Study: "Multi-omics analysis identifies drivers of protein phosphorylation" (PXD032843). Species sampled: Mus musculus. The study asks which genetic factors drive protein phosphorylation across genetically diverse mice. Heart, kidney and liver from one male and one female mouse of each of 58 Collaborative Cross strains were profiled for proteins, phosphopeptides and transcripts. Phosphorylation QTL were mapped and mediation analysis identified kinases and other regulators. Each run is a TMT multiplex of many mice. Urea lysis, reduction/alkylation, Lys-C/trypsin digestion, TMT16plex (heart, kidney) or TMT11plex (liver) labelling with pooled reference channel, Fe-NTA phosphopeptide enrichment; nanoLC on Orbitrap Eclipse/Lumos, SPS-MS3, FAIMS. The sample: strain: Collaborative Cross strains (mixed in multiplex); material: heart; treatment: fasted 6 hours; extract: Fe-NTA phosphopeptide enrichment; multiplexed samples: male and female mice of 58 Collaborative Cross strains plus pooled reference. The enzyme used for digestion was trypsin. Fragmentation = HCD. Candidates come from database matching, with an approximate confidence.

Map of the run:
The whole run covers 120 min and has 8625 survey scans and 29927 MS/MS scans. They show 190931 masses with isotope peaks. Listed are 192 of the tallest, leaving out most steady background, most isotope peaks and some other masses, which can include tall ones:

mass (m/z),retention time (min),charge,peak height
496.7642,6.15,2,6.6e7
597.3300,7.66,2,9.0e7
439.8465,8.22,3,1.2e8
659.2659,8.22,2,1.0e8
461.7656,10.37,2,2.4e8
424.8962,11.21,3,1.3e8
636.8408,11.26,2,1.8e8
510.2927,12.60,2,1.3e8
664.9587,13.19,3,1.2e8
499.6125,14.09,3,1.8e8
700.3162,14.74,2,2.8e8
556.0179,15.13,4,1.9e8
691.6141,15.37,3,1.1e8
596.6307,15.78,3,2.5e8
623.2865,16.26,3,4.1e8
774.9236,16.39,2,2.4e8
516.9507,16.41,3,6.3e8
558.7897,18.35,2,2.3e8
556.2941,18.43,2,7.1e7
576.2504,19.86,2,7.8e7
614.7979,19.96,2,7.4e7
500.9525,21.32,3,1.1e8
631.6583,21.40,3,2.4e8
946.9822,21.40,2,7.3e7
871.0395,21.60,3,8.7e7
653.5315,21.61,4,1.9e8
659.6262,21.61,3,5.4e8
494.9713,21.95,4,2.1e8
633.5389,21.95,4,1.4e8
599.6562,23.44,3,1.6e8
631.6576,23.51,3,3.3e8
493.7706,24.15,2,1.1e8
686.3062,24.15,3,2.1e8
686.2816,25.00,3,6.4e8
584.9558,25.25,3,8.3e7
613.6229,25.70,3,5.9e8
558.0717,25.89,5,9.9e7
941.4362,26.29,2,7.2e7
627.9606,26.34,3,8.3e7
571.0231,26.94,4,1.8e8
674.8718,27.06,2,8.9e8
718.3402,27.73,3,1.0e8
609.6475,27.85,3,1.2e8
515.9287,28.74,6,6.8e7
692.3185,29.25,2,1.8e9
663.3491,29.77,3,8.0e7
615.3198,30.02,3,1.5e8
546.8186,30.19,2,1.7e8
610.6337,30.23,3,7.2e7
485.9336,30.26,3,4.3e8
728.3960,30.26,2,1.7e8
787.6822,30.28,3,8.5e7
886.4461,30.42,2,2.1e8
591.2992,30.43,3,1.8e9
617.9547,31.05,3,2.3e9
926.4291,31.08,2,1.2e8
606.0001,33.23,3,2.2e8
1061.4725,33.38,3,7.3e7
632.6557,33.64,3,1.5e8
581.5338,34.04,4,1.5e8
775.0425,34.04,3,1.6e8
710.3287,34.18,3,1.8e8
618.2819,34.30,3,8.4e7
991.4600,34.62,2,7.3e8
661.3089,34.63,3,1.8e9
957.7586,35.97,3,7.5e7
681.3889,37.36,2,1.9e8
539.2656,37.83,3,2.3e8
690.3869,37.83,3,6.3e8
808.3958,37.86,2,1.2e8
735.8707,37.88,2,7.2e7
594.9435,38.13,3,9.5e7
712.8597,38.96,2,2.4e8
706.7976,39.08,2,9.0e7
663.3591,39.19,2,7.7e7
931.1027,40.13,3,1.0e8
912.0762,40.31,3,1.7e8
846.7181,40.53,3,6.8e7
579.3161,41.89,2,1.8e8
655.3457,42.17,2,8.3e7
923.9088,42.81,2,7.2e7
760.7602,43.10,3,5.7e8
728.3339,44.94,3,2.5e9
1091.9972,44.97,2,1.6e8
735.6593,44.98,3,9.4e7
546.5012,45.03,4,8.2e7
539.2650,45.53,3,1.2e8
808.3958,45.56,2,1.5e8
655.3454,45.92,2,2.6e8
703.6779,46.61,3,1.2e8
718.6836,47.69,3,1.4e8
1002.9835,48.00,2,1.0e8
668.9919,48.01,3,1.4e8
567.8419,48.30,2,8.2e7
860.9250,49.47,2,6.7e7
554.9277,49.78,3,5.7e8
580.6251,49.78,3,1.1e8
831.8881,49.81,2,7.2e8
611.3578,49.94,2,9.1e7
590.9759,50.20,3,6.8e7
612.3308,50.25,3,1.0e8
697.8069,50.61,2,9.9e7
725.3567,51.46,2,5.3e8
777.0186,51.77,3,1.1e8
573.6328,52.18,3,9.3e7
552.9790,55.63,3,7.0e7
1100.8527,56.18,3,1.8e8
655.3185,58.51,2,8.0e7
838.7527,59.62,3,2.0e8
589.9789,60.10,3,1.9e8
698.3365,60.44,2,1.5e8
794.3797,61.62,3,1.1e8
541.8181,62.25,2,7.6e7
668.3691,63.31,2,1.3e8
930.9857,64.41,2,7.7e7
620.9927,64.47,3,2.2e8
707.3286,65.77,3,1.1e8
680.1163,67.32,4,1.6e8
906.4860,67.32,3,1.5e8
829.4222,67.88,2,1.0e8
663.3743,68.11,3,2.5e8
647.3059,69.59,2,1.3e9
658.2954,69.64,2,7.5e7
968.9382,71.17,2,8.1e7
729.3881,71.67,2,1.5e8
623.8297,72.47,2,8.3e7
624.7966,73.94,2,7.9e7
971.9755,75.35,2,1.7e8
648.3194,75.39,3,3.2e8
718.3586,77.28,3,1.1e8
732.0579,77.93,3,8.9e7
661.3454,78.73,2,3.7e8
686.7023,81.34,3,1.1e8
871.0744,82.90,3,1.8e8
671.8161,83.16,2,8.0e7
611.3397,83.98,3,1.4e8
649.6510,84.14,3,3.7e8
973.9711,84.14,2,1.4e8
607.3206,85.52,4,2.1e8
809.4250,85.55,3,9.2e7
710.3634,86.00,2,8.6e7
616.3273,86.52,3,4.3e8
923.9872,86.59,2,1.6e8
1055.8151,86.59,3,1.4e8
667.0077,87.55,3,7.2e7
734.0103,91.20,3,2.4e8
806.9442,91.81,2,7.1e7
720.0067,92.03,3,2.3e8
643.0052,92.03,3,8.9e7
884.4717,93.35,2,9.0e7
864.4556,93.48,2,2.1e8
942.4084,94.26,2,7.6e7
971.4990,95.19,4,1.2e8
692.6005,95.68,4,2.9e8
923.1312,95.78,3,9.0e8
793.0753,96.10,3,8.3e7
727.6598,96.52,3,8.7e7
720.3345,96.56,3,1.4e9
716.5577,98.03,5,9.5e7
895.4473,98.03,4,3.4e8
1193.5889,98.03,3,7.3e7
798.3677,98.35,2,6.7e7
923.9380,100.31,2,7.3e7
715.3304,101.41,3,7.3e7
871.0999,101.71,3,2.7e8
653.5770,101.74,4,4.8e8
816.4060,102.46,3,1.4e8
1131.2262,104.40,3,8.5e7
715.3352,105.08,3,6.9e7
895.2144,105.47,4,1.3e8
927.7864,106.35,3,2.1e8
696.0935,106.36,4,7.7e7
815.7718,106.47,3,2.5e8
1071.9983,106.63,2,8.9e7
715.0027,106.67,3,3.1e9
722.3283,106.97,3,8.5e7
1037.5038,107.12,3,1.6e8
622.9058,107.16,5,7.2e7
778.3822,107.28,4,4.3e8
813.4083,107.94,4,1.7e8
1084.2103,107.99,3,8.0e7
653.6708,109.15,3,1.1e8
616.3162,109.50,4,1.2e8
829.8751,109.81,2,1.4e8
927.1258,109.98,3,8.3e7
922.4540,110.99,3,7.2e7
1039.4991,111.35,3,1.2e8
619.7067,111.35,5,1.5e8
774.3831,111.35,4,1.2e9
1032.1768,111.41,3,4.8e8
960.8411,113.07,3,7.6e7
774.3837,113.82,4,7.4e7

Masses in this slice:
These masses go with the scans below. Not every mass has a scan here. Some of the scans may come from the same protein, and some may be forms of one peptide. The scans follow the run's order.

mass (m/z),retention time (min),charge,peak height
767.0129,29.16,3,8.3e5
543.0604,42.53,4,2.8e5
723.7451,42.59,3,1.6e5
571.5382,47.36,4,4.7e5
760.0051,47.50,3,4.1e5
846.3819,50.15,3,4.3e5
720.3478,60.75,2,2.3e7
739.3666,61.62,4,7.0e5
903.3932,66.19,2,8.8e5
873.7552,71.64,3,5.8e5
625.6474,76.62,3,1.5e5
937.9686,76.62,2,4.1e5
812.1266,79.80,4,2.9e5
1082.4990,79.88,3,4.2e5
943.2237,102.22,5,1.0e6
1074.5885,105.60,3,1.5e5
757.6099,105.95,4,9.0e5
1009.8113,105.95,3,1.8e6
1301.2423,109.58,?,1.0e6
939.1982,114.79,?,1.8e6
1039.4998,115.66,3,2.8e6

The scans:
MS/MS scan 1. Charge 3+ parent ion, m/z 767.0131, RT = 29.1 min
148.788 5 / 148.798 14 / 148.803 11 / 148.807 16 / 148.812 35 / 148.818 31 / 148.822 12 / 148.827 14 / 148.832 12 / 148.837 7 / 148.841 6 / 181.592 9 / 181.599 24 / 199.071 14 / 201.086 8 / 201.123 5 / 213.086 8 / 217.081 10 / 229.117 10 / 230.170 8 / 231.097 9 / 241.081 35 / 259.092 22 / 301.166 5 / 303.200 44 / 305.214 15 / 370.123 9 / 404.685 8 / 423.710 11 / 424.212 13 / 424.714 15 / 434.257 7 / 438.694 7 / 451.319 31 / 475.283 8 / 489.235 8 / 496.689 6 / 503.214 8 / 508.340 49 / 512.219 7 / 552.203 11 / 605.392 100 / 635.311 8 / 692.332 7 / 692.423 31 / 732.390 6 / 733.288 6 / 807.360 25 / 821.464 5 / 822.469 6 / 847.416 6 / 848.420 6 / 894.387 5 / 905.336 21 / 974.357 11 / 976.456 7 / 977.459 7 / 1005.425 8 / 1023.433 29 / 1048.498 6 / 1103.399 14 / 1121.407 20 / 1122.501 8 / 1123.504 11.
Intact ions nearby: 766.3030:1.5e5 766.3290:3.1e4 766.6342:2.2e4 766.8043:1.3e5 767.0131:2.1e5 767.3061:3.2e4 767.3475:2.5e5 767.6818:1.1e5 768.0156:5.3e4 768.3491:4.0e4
Best match: [TMTpro]-S[Phospho]TC[Carbamidomethyl]GDSEVEEESPGK[TMTpro]
Est. probability: 0.50
Alternatives: [TMTpro]-ST[Phospho]C[Carbamidomethyl]GDSEVEEESPGK[TMTpro], 0.45
Source protein: Bromodomain-containing protein 1 (Brd1, G5E8P1)
Peak annotations (best match):
* 605.392 = y3
* 508.340 = y2
* 303.200 = y3++
* 241.081 = internal-EE-H2O
* 451.319 = y1
* 692.423 = y4
* 1023.433 = b7-H3PO4
* 807.360 = b5-H3PO4
* 259.092 = internal-EE
* 905.336 = b5
* 1121.407 = b7
* 305.214 = whole tag
* 1103.399 = b7-H2O
* 199.071 = internal-SE-H2O
* 1123.504 = b8-H3PO4 iso1
* 974.357 = b6-H2O
* 229.117 = internal-EV
* 217.081 = internal-SE
* 231.097 = internal-EE-CO
* 1122.501 = b8-H3PO4
* 635.311 = b3-H3PO4
* 475.283 = b2-H3PO4
* 692.332 = b4-H3PO4
* 733.288 = b3
* 822.469 = y5 iso1
* 894.387 = b6-H3PO4
* 201.123 = internal-EV-CO
* 821.464 = y5

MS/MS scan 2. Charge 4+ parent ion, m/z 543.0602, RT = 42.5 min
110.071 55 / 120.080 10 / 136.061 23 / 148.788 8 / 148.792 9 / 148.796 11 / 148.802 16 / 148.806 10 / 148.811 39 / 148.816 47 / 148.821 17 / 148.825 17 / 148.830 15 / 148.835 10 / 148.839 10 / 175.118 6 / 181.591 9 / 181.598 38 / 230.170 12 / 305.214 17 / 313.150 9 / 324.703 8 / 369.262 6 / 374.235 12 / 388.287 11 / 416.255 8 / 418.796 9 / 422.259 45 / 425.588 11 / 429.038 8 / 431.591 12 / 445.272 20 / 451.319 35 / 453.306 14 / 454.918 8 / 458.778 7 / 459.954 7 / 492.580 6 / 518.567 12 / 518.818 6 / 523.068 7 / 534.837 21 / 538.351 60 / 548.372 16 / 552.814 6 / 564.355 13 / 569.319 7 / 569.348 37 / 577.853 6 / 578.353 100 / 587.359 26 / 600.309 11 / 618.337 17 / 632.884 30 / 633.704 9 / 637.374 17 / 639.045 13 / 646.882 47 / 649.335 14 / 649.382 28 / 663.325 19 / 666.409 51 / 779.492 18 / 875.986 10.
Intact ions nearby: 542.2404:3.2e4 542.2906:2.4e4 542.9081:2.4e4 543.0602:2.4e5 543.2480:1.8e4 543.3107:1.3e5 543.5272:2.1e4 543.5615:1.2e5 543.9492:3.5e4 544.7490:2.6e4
Best match: [TMTpro]-K[TMTpro]VS[Phospho]YSHIQSK[TMTpro]
Est. probability: 0.98
Alternatives: none in contention
Source protein: Microtubule-associated protein 4 (Map4, P27546)
Peak annotations:
* 578.353 = b5-H3PO4++
* 538.351 = y2
* 110.071 = immonium H
* 666.409 = y3
* 646.882 = b6-H3PO4++
* 451.319 = y1
* 649.382 = y3-NH3
* 534.837 = b4-H3PO4++
* 779.492 = y4
* 618.337 = b5-H2O++
* 305.214 = whole tag
* 453.306 = b3-H3PO4++
* 518.567 = prec-H3PO4++++
* 418.796 = b2++
* 324.703 = y3-H2O++
* 458.778 = y5++
* 518.818 = prec-H3PO4++++ iso1
* 369.262 = b1++

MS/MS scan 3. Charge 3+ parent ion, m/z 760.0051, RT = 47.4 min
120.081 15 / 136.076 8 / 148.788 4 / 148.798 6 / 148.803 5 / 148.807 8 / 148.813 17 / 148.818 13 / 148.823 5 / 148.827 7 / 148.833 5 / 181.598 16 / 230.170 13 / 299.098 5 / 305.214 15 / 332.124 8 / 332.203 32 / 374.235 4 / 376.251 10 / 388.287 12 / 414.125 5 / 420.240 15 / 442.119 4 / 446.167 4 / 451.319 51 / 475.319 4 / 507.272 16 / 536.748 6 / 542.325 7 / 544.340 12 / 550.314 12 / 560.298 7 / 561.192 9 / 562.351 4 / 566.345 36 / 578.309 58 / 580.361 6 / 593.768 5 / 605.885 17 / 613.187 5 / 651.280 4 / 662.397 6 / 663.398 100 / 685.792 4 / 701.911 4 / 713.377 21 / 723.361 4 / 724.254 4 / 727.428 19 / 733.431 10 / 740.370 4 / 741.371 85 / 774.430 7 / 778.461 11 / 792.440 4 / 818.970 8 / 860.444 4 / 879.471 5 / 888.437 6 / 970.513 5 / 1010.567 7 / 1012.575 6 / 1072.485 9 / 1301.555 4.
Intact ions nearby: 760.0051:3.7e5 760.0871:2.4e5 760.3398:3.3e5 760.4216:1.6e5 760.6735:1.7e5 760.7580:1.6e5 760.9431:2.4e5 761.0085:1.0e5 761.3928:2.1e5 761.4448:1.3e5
Best match: [TMTpro]-DSAYFS[Phospho]DNDSEPDK[TMTpro]
Est. probability: 0.99
Alternatives: none in contention
Source protein: Serine/threonine-protein kinase LMTK2 (Lmtk2, Q3TYD6)
Peak annotations:
* 663.398 = y3
* 741.371 = b4
* 578.309 = b3
* 451.319 = y1
* 566.345 = y2
* 332.203 = y3++
* 713.377 = a4
* 507.272 = b2
* 120.081 = immonium F
* 305.214 = whole tag
* 420.240 = b1
* 550.314 = a3
* 1072.485 = b7-H3PO4
* 136.076 = immonium Y
* 774.430 = y4-H2O
* 560.298 = b3-H2O
* 888.437 = b5
* 879.471 = y5
* 860.444 = a5
* 1301.555 = b9-H3PO4
* 723.361 = b4-H2O
* 792.440 = y4

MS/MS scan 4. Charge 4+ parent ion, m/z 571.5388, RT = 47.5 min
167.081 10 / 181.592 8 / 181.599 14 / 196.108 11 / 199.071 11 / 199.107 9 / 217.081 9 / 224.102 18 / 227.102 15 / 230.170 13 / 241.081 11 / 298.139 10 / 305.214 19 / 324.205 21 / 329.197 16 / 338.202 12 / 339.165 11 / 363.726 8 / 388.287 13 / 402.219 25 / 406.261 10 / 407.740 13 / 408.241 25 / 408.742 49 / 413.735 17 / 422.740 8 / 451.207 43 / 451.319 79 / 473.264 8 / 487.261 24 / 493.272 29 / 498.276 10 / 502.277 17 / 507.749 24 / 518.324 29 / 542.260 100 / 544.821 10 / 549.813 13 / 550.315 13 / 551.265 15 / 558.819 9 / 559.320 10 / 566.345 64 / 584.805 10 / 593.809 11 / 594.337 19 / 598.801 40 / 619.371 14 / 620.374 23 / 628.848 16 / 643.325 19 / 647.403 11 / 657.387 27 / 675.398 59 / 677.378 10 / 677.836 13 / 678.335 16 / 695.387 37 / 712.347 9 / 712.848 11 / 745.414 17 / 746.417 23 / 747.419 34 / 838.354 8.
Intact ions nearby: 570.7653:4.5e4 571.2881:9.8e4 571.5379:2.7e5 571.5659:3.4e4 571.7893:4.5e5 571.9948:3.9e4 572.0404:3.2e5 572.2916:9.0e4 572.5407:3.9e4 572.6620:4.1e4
Best match: [TMTpro]-RASS[Phospho]DLSIASSEEDK[TMTpro]
Est. probability: 0.70
Alternatives: [TMTpro]-RAS[Phospho]SDLSIASSEEDK[TMTpro], 0.30
Source protein: STE20-like serine/threonine-protein kinase (Slk, O54988)
Peak annotations (best match):
* 542.260 = b7-H2O++
* 451.319 = y1
* 566.345 = y2
* 451.207 = b5++
* 598.801 = b8-H2O++
* 695.387 = y3
* 402.219 = b5-H3PO4++
* 507.749 = b6++
* 305.214 = whole tag
* 594.337 = b9-H3PO4++
* 643.325 = b9++
* 502.277 = b7-H3PO4++
* 678.335 = b10-H2O++ iso1
* 551.265 = b7++
* 677.836 = b10-H2O++
* 199.071 = internal-SE-H2O
* 559.320 = b8-H3PO4++ iso1
* 677.378 = y3-H2O
* 217.081 = internal-SE
* 558.819 = b8-H3PO4++

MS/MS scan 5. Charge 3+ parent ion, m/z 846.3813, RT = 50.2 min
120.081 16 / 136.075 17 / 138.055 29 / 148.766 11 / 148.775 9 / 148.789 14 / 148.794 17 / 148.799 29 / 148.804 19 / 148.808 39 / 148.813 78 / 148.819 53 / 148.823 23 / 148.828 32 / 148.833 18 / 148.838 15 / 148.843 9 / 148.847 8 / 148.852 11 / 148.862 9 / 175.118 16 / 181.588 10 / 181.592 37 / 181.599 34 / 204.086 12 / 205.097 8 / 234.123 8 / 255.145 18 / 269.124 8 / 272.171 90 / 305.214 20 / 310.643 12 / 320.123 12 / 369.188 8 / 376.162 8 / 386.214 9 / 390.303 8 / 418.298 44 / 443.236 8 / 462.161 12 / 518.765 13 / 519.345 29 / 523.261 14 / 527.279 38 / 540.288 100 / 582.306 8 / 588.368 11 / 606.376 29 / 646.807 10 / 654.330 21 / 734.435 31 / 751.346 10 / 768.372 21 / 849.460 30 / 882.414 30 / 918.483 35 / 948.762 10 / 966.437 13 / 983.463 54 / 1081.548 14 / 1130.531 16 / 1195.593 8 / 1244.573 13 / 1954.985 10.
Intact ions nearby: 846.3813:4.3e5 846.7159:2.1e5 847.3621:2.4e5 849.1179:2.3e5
Best match: [TMTpro]-LTSQDS[Phospho]YNNFTNNNPGNPR
Est. probability: 0.99
Alternatives: none in contention
Source protein: BCAS3 microtubule associated cell migration factor (Bcas3, Q8CCN5)
Peak annotations:
* 540.288 = y5
* 272.171 = y2
* 983.463 = y9
* 418.298 = b1
* 918.483 = b6-H3PO4
* 734.435 = b4
* 882.414 = y8
* 849.460 = b5
* 606.376 = b3
* 519.345 = b2
* 654.330 = y6
* 768.372 = y7
* 305.214 = whole tag
* 255.145 = y2-NH3
* 136.075 = immonium Y
* 120.081 = immonium F
* 175.118 = y1
* 1130.531 = y10
* 523.261 = y5-NH3
* 1081.548 = b7-H3PO4
* 966.437 = y9-NH3
* 1244.573 = y11
* 588.368 = b3-H2O
* 751.346 = y7-NH3
* 386.214 = y3
* 376.162 = internal-NNF
* 1195.593 = b8-H3PO4
* 443.236 = y4
* 369.188 = y3-NH3
* 390.303 = a1
* 269.124 = internal-NPG

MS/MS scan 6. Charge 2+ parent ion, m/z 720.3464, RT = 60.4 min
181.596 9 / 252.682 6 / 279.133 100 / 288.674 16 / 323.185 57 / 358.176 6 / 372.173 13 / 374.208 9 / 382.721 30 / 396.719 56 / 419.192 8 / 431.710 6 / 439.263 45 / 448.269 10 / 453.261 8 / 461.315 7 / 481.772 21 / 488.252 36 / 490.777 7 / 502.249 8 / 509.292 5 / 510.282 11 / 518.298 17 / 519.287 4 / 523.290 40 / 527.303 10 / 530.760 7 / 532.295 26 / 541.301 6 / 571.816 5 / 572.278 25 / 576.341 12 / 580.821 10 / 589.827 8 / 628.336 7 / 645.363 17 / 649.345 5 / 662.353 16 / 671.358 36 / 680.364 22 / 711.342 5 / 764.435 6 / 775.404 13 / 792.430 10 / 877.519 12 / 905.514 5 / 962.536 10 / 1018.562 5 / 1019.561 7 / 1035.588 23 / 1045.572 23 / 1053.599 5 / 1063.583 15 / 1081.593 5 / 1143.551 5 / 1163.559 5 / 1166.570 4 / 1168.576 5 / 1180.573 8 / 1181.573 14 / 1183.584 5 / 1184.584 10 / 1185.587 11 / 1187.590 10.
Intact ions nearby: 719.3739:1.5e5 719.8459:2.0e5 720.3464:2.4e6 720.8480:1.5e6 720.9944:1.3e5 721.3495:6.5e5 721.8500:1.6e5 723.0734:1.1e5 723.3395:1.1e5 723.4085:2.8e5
Best match: [TMTpro]-RDS[Phospho]FIGTPY
Est. probability: 0.99
Alternatives: none in contention
Source protein: STE20-like serine/threonine-protein kinase (Slk, O54988) (or a close relative)
Peak annotations:
* 279.133 = y2
* 396.719 = b4-H3PO4++
* 671.358 = prec-H3PO4++
* 532.295 = b7-H3PO4++
* 572.278 = b7-H2O++
* 481.772 = b6-H3PO4++
* 645.363 = b3-H3PO4
* 1063.583 = b7-H3PO4
* 576.341 = b2
* 580.821 = b8-H3PO4++
* 792.430 = b4-H3PO4
* 962.536 = b6-H3PO4
* 502.249 = b5++
* 419.192 = y4-H2O
* 453.261 = b5-H3PO4++
* 530.760 = b6++
* 461.315 = b1
* 905.514 = b5-H3PO4
* 1143.551 = b7-H2O
* 711.342 = prec-H2O++

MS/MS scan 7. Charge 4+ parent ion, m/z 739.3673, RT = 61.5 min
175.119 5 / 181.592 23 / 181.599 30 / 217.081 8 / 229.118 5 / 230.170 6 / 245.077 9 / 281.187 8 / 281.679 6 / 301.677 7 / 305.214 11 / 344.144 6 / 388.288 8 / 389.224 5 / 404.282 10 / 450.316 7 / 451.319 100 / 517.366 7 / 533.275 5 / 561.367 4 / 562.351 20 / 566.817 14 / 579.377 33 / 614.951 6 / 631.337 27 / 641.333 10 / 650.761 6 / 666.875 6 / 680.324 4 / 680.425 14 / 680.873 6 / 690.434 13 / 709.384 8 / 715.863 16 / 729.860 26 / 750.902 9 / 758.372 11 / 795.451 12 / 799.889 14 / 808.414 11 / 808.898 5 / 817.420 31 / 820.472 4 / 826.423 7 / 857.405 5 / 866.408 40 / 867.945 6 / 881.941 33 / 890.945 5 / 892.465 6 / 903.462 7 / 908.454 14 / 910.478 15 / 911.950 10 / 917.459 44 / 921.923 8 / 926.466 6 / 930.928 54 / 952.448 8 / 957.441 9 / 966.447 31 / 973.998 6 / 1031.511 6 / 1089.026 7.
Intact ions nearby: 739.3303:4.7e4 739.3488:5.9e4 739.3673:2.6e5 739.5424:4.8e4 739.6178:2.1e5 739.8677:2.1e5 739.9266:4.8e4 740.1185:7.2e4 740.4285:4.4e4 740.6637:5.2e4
Best match: [TMTpro]-VITSDRSS[Phospho]EVGTDEALDDTQK[TMTpro]
Est. probability: 0.50
Alternatives: [TMTpro]-VITSDRS[Phospho]SEVGTDEALDDTQK[TMTpro], 0.40
Source protein: STE20-like serine/threonine-protein kinase (Slk, O54988)
Peak annotations (best match):
* 451.319 = y1
* 930.928 = b14++
* 917.459 = b15-H3PO4++
* 866.408 = b13++
* 579.377 = y2
* 881.941 = b14-H3PO4++
* 817.420 = b13-H3PO4++
* 966.447 = b15++
* 631.337 = b9-H3PO4++
* 729.860 = b10++
* 562.351 = y2-NH3
* 910.478 = y5
* 680.425 = y3
* 799.889 = b12-H2O++
* 566.817 = b8-H3PO4++
* 795.451 = y4
* 305.214 = whole tag
* 758.372 = b11++
* 404.282 = b1
* 957.441 = b15-H2O++
* 245.077 = internal-DE
* 709.384 = b11-H3PO4++
* 217.081 = internal-TD
* 921.923 = b14-H2O++
* 1089.026 = b18-H3PO4++
* 517.366 = b2
* 680.873 = b10-H3PO4++
* 281.679 = y2-NH3++
* 1031.511 = b17-H3PO4++
* 892.465 = y5-H2O
* 973.998 = b16-H3PO4++
* 344.144 = internal-LDD
* 229.118 = internal-EV
* 857.405 = b13-H2O++
* 389.224 = y4-H2O++
* 808.898 = b12++
* 680.324 = b9++
* 561.367 = y2-H2O
* 820.472 = b5

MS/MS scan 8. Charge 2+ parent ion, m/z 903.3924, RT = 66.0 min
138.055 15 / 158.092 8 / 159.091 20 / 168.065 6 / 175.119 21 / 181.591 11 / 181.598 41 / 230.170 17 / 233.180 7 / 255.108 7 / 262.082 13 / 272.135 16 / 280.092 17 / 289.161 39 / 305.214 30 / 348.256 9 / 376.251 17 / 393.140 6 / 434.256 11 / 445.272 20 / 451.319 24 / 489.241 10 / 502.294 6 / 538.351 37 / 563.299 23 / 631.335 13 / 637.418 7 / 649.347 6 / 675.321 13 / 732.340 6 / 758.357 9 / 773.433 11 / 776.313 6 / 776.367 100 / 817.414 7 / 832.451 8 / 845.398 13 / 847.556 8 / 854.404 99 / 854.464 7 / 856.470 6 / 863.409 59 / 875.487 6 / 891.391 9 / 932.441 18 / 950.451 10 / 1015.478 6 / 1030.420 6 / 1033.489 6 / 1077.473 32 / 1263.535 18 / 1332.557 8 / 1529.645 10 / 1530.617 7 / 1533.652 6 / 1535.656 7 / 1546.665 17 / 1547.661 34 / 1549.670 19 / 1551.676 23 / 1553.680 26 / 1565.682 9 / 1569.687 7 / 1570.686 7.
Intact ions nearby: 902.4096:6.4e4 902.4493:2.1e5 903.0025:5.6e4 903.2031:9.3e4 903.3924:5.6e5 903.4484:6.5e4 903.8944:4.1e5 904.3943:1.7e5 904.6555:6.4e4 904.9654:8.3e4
Best match: [TMTpro]-AS[Phospho]GEWDTWAENR
Est. probability: 0.99
Alternatives: none in contention
Source protein: SH3 domain-containing protein 19 (Sh3d19, Q91X43)
Peak annotations:
* 776.367 = y6
* 854.404 = prec-H3PO4++
* 289.161 = y2
* 1077.473 = y8
* 305.214 = whole tag
* 175.119 = y1
* 445.272 = b2-H3PO4
* 159.091 = immonium W
* 1263.535 = y10
* 932.441 = b6-H3PO4
* 376.251 = b1
* 272.135 = y2-NH3
* 631.335 = b4-H3PO4
* 675.321 = y5
* 489.241 = y4
* 891.391 = y7
* 758.357 = y6-H2O
* 348.256 = a1
* 1332.557 = y11-H3PO4
* 158.092 = y1-NH3
* 817.414 = b5-H3PO4
* 502.294 = b3-H3PO4
* 1033.489 = b7-H3PO4
* 1030.420 = b6

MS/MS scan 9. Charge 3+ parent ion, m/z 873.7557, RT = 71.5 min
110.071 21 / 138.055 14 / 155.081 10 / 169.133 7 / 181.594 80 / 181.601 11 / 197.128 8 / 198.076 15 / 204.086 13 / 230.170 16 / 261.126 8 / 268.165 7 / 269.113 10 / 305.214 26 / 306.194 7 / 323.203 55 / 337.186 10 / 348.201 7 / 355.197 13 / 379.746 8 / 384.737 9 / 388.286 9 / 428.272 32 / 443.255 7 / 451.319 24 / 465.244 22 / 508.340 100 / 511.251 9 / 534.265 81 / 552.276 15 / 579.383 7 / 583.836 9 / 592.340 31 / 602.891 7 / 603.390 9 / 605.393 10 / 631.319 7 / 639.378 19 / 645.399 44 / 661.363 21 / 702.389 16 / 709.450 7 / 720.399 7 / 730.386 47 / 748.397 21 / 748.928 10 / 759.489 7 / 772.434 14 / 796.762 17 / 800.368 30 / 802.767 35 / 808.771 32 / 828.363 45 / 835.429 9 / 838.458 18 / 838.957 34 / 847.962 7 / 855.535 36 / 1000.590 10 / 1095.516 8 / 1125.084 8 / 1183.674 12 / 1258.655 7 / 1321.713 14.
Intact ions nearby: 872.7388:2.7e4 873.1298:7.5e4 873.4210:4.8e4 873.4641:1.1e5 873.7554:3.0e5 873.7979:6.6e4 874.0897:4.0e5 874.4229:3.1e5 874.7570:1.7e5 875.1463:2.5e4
Best match: [TMTpro]-C[Carbamidomethyl]S[Phospho]PVPGLSSS[Phospho]PSGSPLHGK[TMTpro]
Est. probability: 0.50
Alternatives: [TMTpro]-C[Carbamidomethyl]S[Phospho]PVPGLS[Phospho]SSPSGSPLHGK[TMTpro], 0.30; [TMTpro]-C[Carbamidomethyl]S[Phospho]PVPGLSS[Phospho]SPSGSPLHGK[TMTpro], 0.20
Source protein: BCAS3 microtubule associated cell migration factor (Bcas3, Q8CCN5)
Peak annotations (best match):
* 508.340 = y2
* 534.265 = b2-H3PO4
* 323.203 = y3++
* 730.386 = b4-H3PO4
* 828.363 = b4
* 645.399 = y3
* 855.535 = y5
* 428.272 = y5++
* 592.340 = y9++
* 800.368 = a4
* 305.214 = whole tag
* 451.319 = y1
* 465.244 = b1
* 110.071 = immonium H
* 355.197 = internal-PGLS
* 1183.674 = y9
* 155.081 = internal-PG
* 197.128 = internal-PV
* 379.746 = y4++
* 1095.516 = b7
* 268.165 = internal-PGL
* 631.319 = b3-H3PO4
* 169.133 = internal-PV-CO
* 348.201 = internal-PLH

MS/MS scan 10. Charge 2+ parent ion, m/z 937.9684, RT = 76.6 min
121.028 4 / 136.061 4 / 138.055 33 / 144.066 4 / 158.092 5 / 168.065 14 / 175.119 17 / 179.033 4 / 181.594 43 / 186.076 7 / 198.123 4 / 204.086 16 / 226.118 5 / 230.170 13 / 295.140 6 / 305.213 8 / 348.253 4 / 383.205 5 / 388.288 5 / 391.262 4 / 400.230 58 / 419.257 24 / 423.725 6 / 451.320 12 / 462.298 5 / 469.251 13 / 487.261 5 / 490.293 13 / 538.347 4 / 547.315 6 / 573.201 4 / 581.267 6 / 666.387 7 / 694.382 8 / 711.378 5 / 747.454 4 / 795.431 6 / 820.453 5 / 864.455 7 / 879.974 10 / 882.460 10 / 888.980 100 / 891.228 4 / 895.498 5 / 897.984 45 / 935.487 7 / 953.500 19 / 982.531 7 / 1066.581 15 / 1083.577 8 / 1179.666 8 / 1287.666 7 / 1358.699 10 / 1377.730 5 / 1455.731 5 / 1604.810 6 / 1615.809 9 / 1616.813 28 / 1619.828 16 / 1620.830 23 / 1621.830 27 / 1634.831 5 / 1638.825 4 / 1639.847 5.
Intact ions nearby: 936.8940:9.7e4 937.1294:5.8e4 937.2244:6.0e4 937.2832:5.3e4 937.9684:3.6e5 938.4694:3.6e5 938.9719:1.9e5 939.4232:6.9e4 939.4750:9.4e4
Best match: [TMTpro]-NAGFTSALLES[Phospho]PQR
Est. probability: 0.99
Alternatives: none in contention
Source protein: Serine/threonine-protein kinase LMTK2 (Lmtk2, Q3TYD6)
Peak annotations:
* 888.980 = prec-H3PO4++
* 400.230 = y3
* 419.257 = b1
* 953.500 = b7
* 175.119 = y1
* 1066.581 = b8
* 469.251 = y4-H3PO4
* 490.293 = b2
* 882.460 = b6
* 1358.699 = y13-H3PO4
* 1083.577 = y10-H3PO4
* 305.213 = whole tag
* 694.382 = b4
* 1179.666 = b9
* 935.487 = b7-H2O
* 982.531 = y9-H3PO4
* 1287.666 = y12-H3PO4
* 864.455 = b6-H2O
* 666.387 = a4
* 547.315 = b3
* 795.431 = b5
* 1377.730 = b11-H3PO4
* 462.298 = a2
* 226.118 = internal-PQ
* 383.205 = y3-NH3
* 895.498 = y8-H3PO4
* 711.378 = y6-H3PO4
* 158.092 = y1-NH3
* 198.123 = internal-PQ-CO
* 391.262 = a1

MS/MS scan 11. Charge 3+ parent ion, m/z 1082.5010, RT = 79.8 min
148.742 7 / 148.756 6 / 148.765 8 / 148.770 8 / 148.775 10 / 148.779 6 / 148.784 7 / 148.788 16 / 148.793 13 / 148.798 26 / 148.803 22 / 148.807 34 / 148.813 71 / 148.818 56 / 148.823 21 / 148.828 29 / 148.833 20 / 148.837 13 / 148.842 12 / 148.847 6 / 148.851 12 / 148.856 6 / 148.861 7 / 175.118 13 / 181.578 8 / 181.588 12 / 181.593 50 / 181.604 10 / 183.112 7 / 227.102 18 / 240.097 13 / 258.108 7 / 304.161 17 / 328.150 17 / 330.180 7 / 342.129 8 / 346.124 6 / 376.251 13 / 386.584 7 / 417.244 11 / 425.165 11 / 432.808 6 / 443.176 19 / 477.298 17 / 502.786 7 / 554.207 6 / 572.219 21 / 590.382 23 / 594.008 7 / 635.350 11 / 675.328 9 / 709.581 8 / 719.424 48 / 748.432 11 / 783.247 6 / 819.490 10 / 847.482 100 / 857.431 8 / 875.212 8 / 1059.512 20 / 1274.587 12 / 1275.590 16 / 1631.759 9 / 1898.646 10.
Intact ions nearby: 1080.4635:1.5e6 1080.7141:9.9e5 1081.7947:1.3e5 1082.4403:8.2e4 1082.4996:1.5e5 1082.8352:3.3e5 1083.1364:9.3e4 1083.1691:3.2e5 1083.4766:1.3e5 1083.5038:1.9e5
Best match: [TMTpro]-ATLEQPETDEVEQVSESNS[Phospho]IEELER
Est. probability: 0.70
Alternatives: [TMTpro]-ATLEQPETDEVEQVSES[Phospho]NSIEELER, 0.15; [TMTpro]-ATLEQPETDEVEQVS[Phospho]ESNSIEELER, 0.05
Source protein: STE20-like serine/threonine-protein kinase (Slk, O54988)
Peak annotations (best match):
* 847.482 = b5
* 719.424 = b4
* 590.382 = b3
* 572.219 = internal-PETDE
* 443.176 = internal-PETD
* 328.150 = internal-PET
* 477.298 = b2
* 304.161 = y2
* 1275.590 = y11-H3PO4 iso1
* 175.118 = y1
* 376.251 = b1
* 1274.587 = y11-H3PO4
* 417.244 = y3
* 819.490 = a5
* 675.328 = y5
* 857.431 = y7-H3PO4
* 346.124 = internal-ETD

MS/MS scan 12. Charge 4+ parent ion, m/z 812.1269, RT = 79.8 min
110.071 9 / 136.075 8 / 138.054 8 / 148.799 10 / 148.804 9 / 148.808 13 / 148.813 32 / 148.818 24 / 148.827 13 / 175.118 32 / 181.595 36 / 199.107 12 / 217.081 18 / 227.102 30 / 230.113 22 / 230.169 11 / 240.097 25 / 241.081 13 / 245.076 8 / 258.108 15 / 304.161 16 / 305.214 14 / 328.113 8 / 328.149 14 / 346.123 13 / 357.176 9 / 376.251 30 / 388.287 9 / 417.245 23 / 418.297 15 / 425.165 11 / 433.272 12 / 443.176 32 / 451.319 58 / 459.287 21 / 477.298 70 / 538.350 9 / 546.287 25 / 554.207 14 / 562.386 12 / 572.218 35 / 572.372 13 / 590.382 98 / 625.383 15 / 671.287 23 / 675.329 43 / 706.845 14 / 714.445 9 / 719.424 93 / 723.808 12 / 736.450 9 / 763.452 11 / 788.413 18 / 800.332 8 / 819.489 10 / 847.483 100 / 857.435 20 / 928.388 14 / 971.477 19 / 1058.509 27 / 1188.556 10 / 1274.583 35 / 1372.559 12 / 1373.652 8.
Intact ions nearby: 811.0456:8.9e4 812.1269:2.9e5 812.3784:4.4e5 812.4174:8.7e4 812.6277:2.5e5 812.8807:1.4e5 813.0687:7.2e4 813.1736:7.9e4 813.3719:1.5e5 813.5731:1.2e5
Best match: [TMTpro]-ATLEQPETDEVEQVSESNS[Phospho]IEELER
Est. probability: 0.99
Alternatives: none in contention
Source protein: STE20-like serine/threonine-protein kinase (Slk, O54988)
Peak annotations:
* 847.483 = b5
* 590.382 = b3
* 719.424 = b4
* 477.298 = b2
* 675.329 = y5
* 1274.583 = y11-H3PO4
* 572.218 = internal-PETDE
* 443.176 = internal-PETD
* 175.118 = y1
* 227.102 = internal-PE
* 376.251 = b1
* 1058.509 = y9-H3PO4
* 240.097 = internal-EQ-H2O
* 546.287 = y4
* 417.245 = y3
* 671.287 = internal-PETDEV
* 230.113 = internal-EQ-CO
* 459.287 = b2-H2O
* 857.435 = y7-H3PO4
* 971.477 = y8-H3PO4
* 217.081 = internal-TD
* 788.413 = y6
* 304.161 = y2
* 258.108 = internal-EQ
* 305.214 = whole tag
* 328.149 = internal-PET
* 572.372 = b3-H2O
* 346.123 = internal-ETD
* 1372.559 = y11
* 199.107 = internal-PE-CO
* 562.386 = a3
* 819.489 = a5
* 357.176 = internal-VEQ
* 1373.652 = y12-H3PO4
* 245.076 = internal-DE
* 328.113 = internal-ETD-H2O

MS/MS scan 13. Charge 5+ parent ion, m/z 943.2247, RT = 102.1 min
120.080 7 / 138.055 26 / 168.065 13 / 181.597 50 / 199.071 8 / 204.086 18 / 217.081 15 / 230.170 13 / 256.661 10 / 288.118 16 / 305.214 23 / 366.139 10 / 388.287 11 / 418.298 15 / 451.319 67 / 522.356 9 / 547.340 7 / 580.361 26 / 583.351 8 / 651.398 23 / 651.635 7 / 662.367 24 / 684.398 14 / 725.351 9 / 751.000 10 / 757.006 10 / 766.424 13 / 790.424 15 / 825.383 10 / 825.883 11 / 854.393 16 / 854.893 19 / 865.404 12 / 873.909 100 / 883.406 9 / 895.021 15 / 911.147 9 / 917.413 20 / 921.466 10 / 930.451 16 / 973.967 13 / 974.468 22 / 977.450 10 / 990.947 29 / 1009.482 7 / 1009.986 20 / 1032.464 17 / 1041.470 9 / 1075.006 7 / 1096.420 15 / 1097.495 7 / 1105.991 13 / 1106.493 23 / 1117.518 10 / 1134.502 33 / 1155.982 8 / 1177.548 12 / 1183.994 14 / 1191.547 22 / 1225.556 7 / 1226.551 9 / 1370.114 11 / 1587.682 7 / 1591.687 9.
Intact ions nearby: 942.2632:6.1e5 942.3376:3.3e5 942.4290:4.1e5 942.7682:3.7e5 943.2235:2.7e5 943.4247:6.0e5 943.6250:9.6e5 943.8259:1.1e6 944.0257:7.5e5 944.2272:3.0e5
Best match: unknown

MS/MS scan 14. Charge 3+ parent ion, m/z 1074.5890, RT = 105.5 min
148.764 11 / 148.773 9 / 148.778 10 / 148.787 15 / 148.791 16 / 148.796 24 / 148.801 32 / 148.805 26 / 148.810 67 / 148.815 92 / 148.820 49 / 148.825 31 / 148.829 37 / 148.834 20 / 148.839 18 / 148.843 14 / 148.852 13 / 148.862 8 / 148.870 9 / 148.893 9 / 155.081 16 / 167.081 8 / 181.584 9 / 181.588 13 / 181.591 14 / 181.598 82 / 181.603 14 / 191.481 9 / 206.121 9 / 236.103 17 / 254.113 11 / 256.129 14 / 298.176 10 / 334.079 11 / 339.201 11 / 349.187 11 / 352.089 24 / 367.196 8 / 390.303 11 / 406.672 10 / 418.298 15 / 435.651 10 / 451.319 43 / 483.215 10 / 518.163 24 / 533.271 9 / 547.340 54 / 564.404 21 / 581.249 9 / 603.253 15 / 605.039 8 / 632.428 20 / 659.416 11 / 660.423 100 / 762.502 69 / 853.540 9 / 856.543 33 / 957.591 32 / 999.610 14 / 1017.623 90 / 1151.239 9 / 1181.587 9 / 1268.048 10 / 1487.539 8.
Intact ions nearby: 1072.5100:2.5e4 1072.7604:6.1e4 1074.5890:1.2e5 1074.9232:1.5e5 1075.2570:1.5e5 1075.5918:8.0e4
Best match: [TMTpro]-IEIPVTPTSQSVPSS[Phospho]PSIPGTPTLK[TMTpro]
Est. probability: 0.30
Alternatives: [TMTpro]-IEIPVTPTS[Phospho]QSVPSSPSIPGTPTLK[TMTpro], 0.15; [TMTpro]-IEIPVTPTSQSVPSSPS[Phospho]IPGTPTLK[TMTpro], 0.15; [TMTpro]-IEIPVTPT[Phospho]SQSVPSSPSIPGTPTLK[TMTpro], 0.10
Source protein: mRNA (2'-O-methyladenosine-N(6)-)-methyltransferase (Pcif1, P59114), if the peptide is right
Peak annotations (best match):
* 660.423 = b3
* 1017.623 = y7
* 762.502 = y4
* 547.340 = b2
* 451.319 = y1
* 856.543 = b5
* 957.591 = b6
* 352.089 = internal-PSS[Phospho]
* 564.404 = y2
* 632.428 = a3
* 418.298 = b1
* 999.610 = y7-H2O
* 256.129 = internal-PGT
* 390.303 = a1
* 334.079 = internal-PSS[Phospho]-H2O
* 298.176 = internal-PVT

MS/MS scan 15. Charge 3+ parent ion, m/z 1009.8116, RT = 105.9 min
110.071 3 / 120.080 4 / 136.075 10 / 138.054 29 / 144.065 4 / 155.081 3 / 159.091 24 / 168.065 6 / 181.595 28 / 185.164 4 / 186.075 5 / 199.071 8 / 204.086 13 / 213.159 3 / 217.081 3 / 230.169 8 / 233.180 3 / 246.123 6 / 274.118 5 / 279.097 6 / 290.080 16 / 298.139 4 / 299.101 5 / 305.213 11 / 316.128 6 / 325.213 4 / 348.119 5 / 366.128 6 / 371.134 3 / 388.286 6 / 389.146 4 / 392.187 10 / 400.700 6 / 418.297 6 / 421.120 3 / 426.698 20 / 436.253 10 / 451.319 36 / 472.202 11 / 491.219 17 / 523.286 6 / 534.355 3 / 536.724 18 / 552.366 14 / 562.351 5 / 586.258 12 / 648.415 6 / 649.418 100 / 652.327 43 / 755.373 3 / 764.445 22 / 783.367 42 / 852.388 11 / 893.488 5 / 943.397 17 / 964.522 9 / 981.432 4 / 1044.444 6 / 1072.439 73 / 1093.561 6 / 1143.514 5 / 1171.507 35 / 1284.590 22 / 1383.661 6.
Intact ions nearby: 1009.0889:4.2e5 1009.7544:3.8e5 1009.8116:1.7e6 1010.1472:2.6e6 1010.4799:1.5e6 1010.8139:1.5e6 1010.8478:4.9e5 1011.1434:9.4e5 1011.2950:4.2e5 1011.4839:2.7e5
Best match: [TMTpro]-MSEMC[Carbamidomethyl]EVLVYDSWEAEDPTK[TMTpro]
Est. probability: 0.99
Alternatives: none in contention
Source protein: NADH dehydrogenase [ubiquinone] 1 alpha subcomplex subunit 10, mitochondrial (Ndufa10, Q99LC3)
Peak annotations:
* 649.418 = y3
* 1072.439 = b6
* 652.327 = b3
* 783.367 = b4
* 451.319 = y1
* 1171.507 = b7
* 159.091 = immonium W
* 764.445 = y4
* 1284.590 = b8
* 943.397 = b5
* 290.080 = internal-C[Carbamidomethyl]E
* 552.366 = y2
* 305.213 = whole tag
* 436.253 = b1
* 136.075 = immonium Y
* 964.522 = y6
* 199.071 = internal-SE-H2O
* 1383.661 = b9
* 523.286 = b2
* 279.097 = internal-YD
* 1044.444 = a6
* 1093.561 = y7
* 316.128 = internal-WE
* 246.123 = internal-SW-CO
* 366.128 = internal-YDS
* 893.488 = y5
* 1143.514 = a7
* 274.118 = internal-SW
* 348.119 = internal-SEM
* 389.146 = internal-C[Carbamidomethyl]EV
* 185.164 = internal-VL-CO
* 325.213 = y3++
* 213.159 = internal-VL
* 371.134 = internal-C[Carbamidomethyl]EV-H2O
* 755.373 = a4
* 217.081 = internal-SE
* 421.120 = internal-EMC[Carbamidomethyl]
* 534.355 = y2-H2O

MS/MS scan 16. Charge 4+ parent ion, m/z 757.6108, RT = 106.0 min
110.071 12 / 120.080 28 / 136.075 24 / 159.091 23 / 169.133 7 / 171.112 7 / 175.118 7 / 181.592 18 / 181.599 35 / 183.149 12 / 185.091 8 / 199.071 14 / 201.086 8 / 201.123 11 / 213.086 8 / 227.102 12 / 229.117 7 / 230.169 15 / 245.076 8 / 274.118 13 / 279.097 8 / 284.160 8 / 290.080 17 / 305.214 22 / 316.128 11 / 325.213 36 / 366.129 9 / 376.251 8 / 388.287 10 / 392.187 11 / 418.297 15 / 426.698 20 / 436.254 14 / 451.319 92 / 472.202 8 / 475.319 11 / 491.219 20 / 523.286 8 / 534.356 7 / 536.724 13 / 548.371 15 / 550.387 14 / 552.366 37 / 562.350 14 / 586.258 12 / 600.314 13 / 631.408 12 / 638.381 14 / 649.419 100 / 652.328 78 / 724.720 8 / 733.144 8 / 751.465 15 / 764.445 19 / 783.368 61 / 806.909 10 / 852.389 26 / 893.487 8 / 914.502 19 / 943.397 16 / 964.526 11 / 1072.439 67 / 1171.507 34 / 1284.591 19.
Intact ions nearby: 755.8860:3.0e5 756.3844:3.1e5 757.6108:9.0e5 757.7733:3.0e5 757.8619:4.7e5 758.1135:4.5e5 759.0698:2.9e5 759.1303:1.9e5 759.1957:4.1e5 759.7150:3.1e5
The same neutral mass as scan 15, in a different charge state and at about the same time. Recurring here: scan 15's b8, y1, y2, y3, y3++, y4, y5 and y6.
Best match: [TMTpro]-MSEMC[Carbamidomethyl]EVLVYDSWEAEDPTK[TMTpro]
Est. probability: 0.99
Alternatives: none in contention
Source protein: NADH dehydrogenase [ubiquinone] 1 alpha subcomplex subunit 10, mitochondrial (Ndufa10, Q99LC3)
Peak annotations:
* 649.419 = y3
* 451.319 = y1
* 652.328 = b3
* 1072.439 = b6
* 783.368 = b4
* 552.366 = y2
* 325.213 = y3++
* 1171.507 = b7
* 136.075 = immonium Y
* 159.091 = immonium W
* 305.214 = whole tag
* 1284.591 = b8
* 764.445 = y4
* 290.080 = internal-C[Carbamidomethyl]E
* 943.397 = b5
* 436.254 = b1
* 274.118 = internal-SW
* 631.408 = y3-H2O
* 964.526 = y6
* 201.123 = internal-EV-CO
* 316.128 = internal-WE
* 366.129 = internal-YDS
* 245.076 = internal-ED
* 893.487 = y5
* 213.086 = internal-DP
* 523.286 = b2
* 201.086 = internal-EA
* 279.097 = internal-YD
* 185.091 = internal-DP-CO
* 534.356 = y2-H2O
* 229.117 = internal-EV

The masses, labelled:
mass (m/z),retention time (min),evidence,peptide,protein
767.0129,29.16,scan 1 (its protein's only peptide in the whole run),[TMTpro]-S[Phospho]TC[Carbamidomethyl]GDSEVEEESPGK[TMTpro] (site uncertain),Brd1 (rests on one peptide)
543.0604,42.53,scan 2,[TMTpro]-K[TMTpro]VS[Phospho]YSHIQSK[TMTpro],Map4
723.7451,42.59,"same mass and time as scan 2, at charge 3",[TMTpro]-K[TMTpro]VS[Phospho]YSHIQSK[TMTpro],Map4
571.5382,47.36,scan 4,[TMTpro]-RASS[Phospho]DLSIASSEEDK[TMTpro] (site uncertain),Slk
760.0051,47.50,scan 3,[TMTpro]-DSAYFS[Phospho]DNDSEPDK[TMTpro],Lmtk2
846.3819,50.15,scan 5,[TMTpro]-LTSQDS[Phospho]YNNFTNNNPGNPR,Bcas3
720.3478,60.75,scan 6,[TMTpro]-RDS[Phospho]FIGTPY,Slk (or a close relative)
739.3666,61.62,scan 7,[TMTpro]-VITSDRSS[Phospho]EVGTDEALDDTQK[TMTpro] (site uncertain),Slk
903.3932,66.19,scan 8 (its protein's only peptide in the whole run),[TMTpro]-AS[Phospho]GEWDTWAENR,Sh3d19 (rests on one peptide)
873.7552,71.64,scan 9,[TMTpro]-C[Carbamidomethyl]S[Phospho]PVPGLSSS[Phospho]PSGSPLHGK[TMTpro] (site uncertain),Bcas3
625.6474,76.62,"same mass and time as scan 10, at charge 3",[TMTpro]-NAGFTSALLES[Phospho]PQR,Lmtk2
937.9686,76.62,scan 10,[TMTpro]-NAGFTSALLES[Phospho]PQR,Lmtk2
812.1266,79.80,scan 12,[TMTpro]-ATLEQPETDEVEQVSESNS[Phospho]IEELER,Slk
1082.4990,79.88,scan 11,[TMTpro]-ATLEQPETDEVEQVSESNS[Phospho]IEELER (site uncertain),Slk
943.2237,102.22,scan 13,unassigned,-
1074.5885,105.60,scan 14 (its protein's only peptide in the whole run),[TMTpro]-IEIPVTPTSQSVPSS[Phospho]PSIPGTPTLK[TMTpro] (only a guess),"Pcif1, if the peptide is right (rests on one peptide)"
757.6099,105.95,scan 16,[TMTpro]-MSEMC[Carbamidomethyl]EVLVYDSWEAEDPTK[TMTpro],Ndufa10
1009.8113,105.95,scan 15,[TMTpro]-MSEMC[Carbamidomethyl]EVLVYDSWEAEDPTK[TMTpro],Ndufa10
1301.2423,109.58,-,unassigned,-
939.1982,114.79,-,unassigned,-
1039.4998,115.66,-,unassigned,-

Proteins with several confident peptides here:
- Scans 3 and 10: 2 peptides of Serine/threonine-protein kinase LMTK2 (Lmtk2, Q3TYD6). These scans cover residues 732-745 and 1071-1084 of its 1471 residues.
- Scans 4, 6, 7, 11 and 12: 4 peptides of STE20-like serine/threonine-protein kinase (Slk, O54988). These scans cover residues 187-195, 338-352, 536-556 and 629-653 of its 1233 residues. 1 of the peptides could also come from a close relative.
- Scans 5 and 9: 2 peptides of BCAS3 microtubule associated cell migration factor (Bcas3, Q8CCN5). These scans cover residues 479-516 of its 928 residues.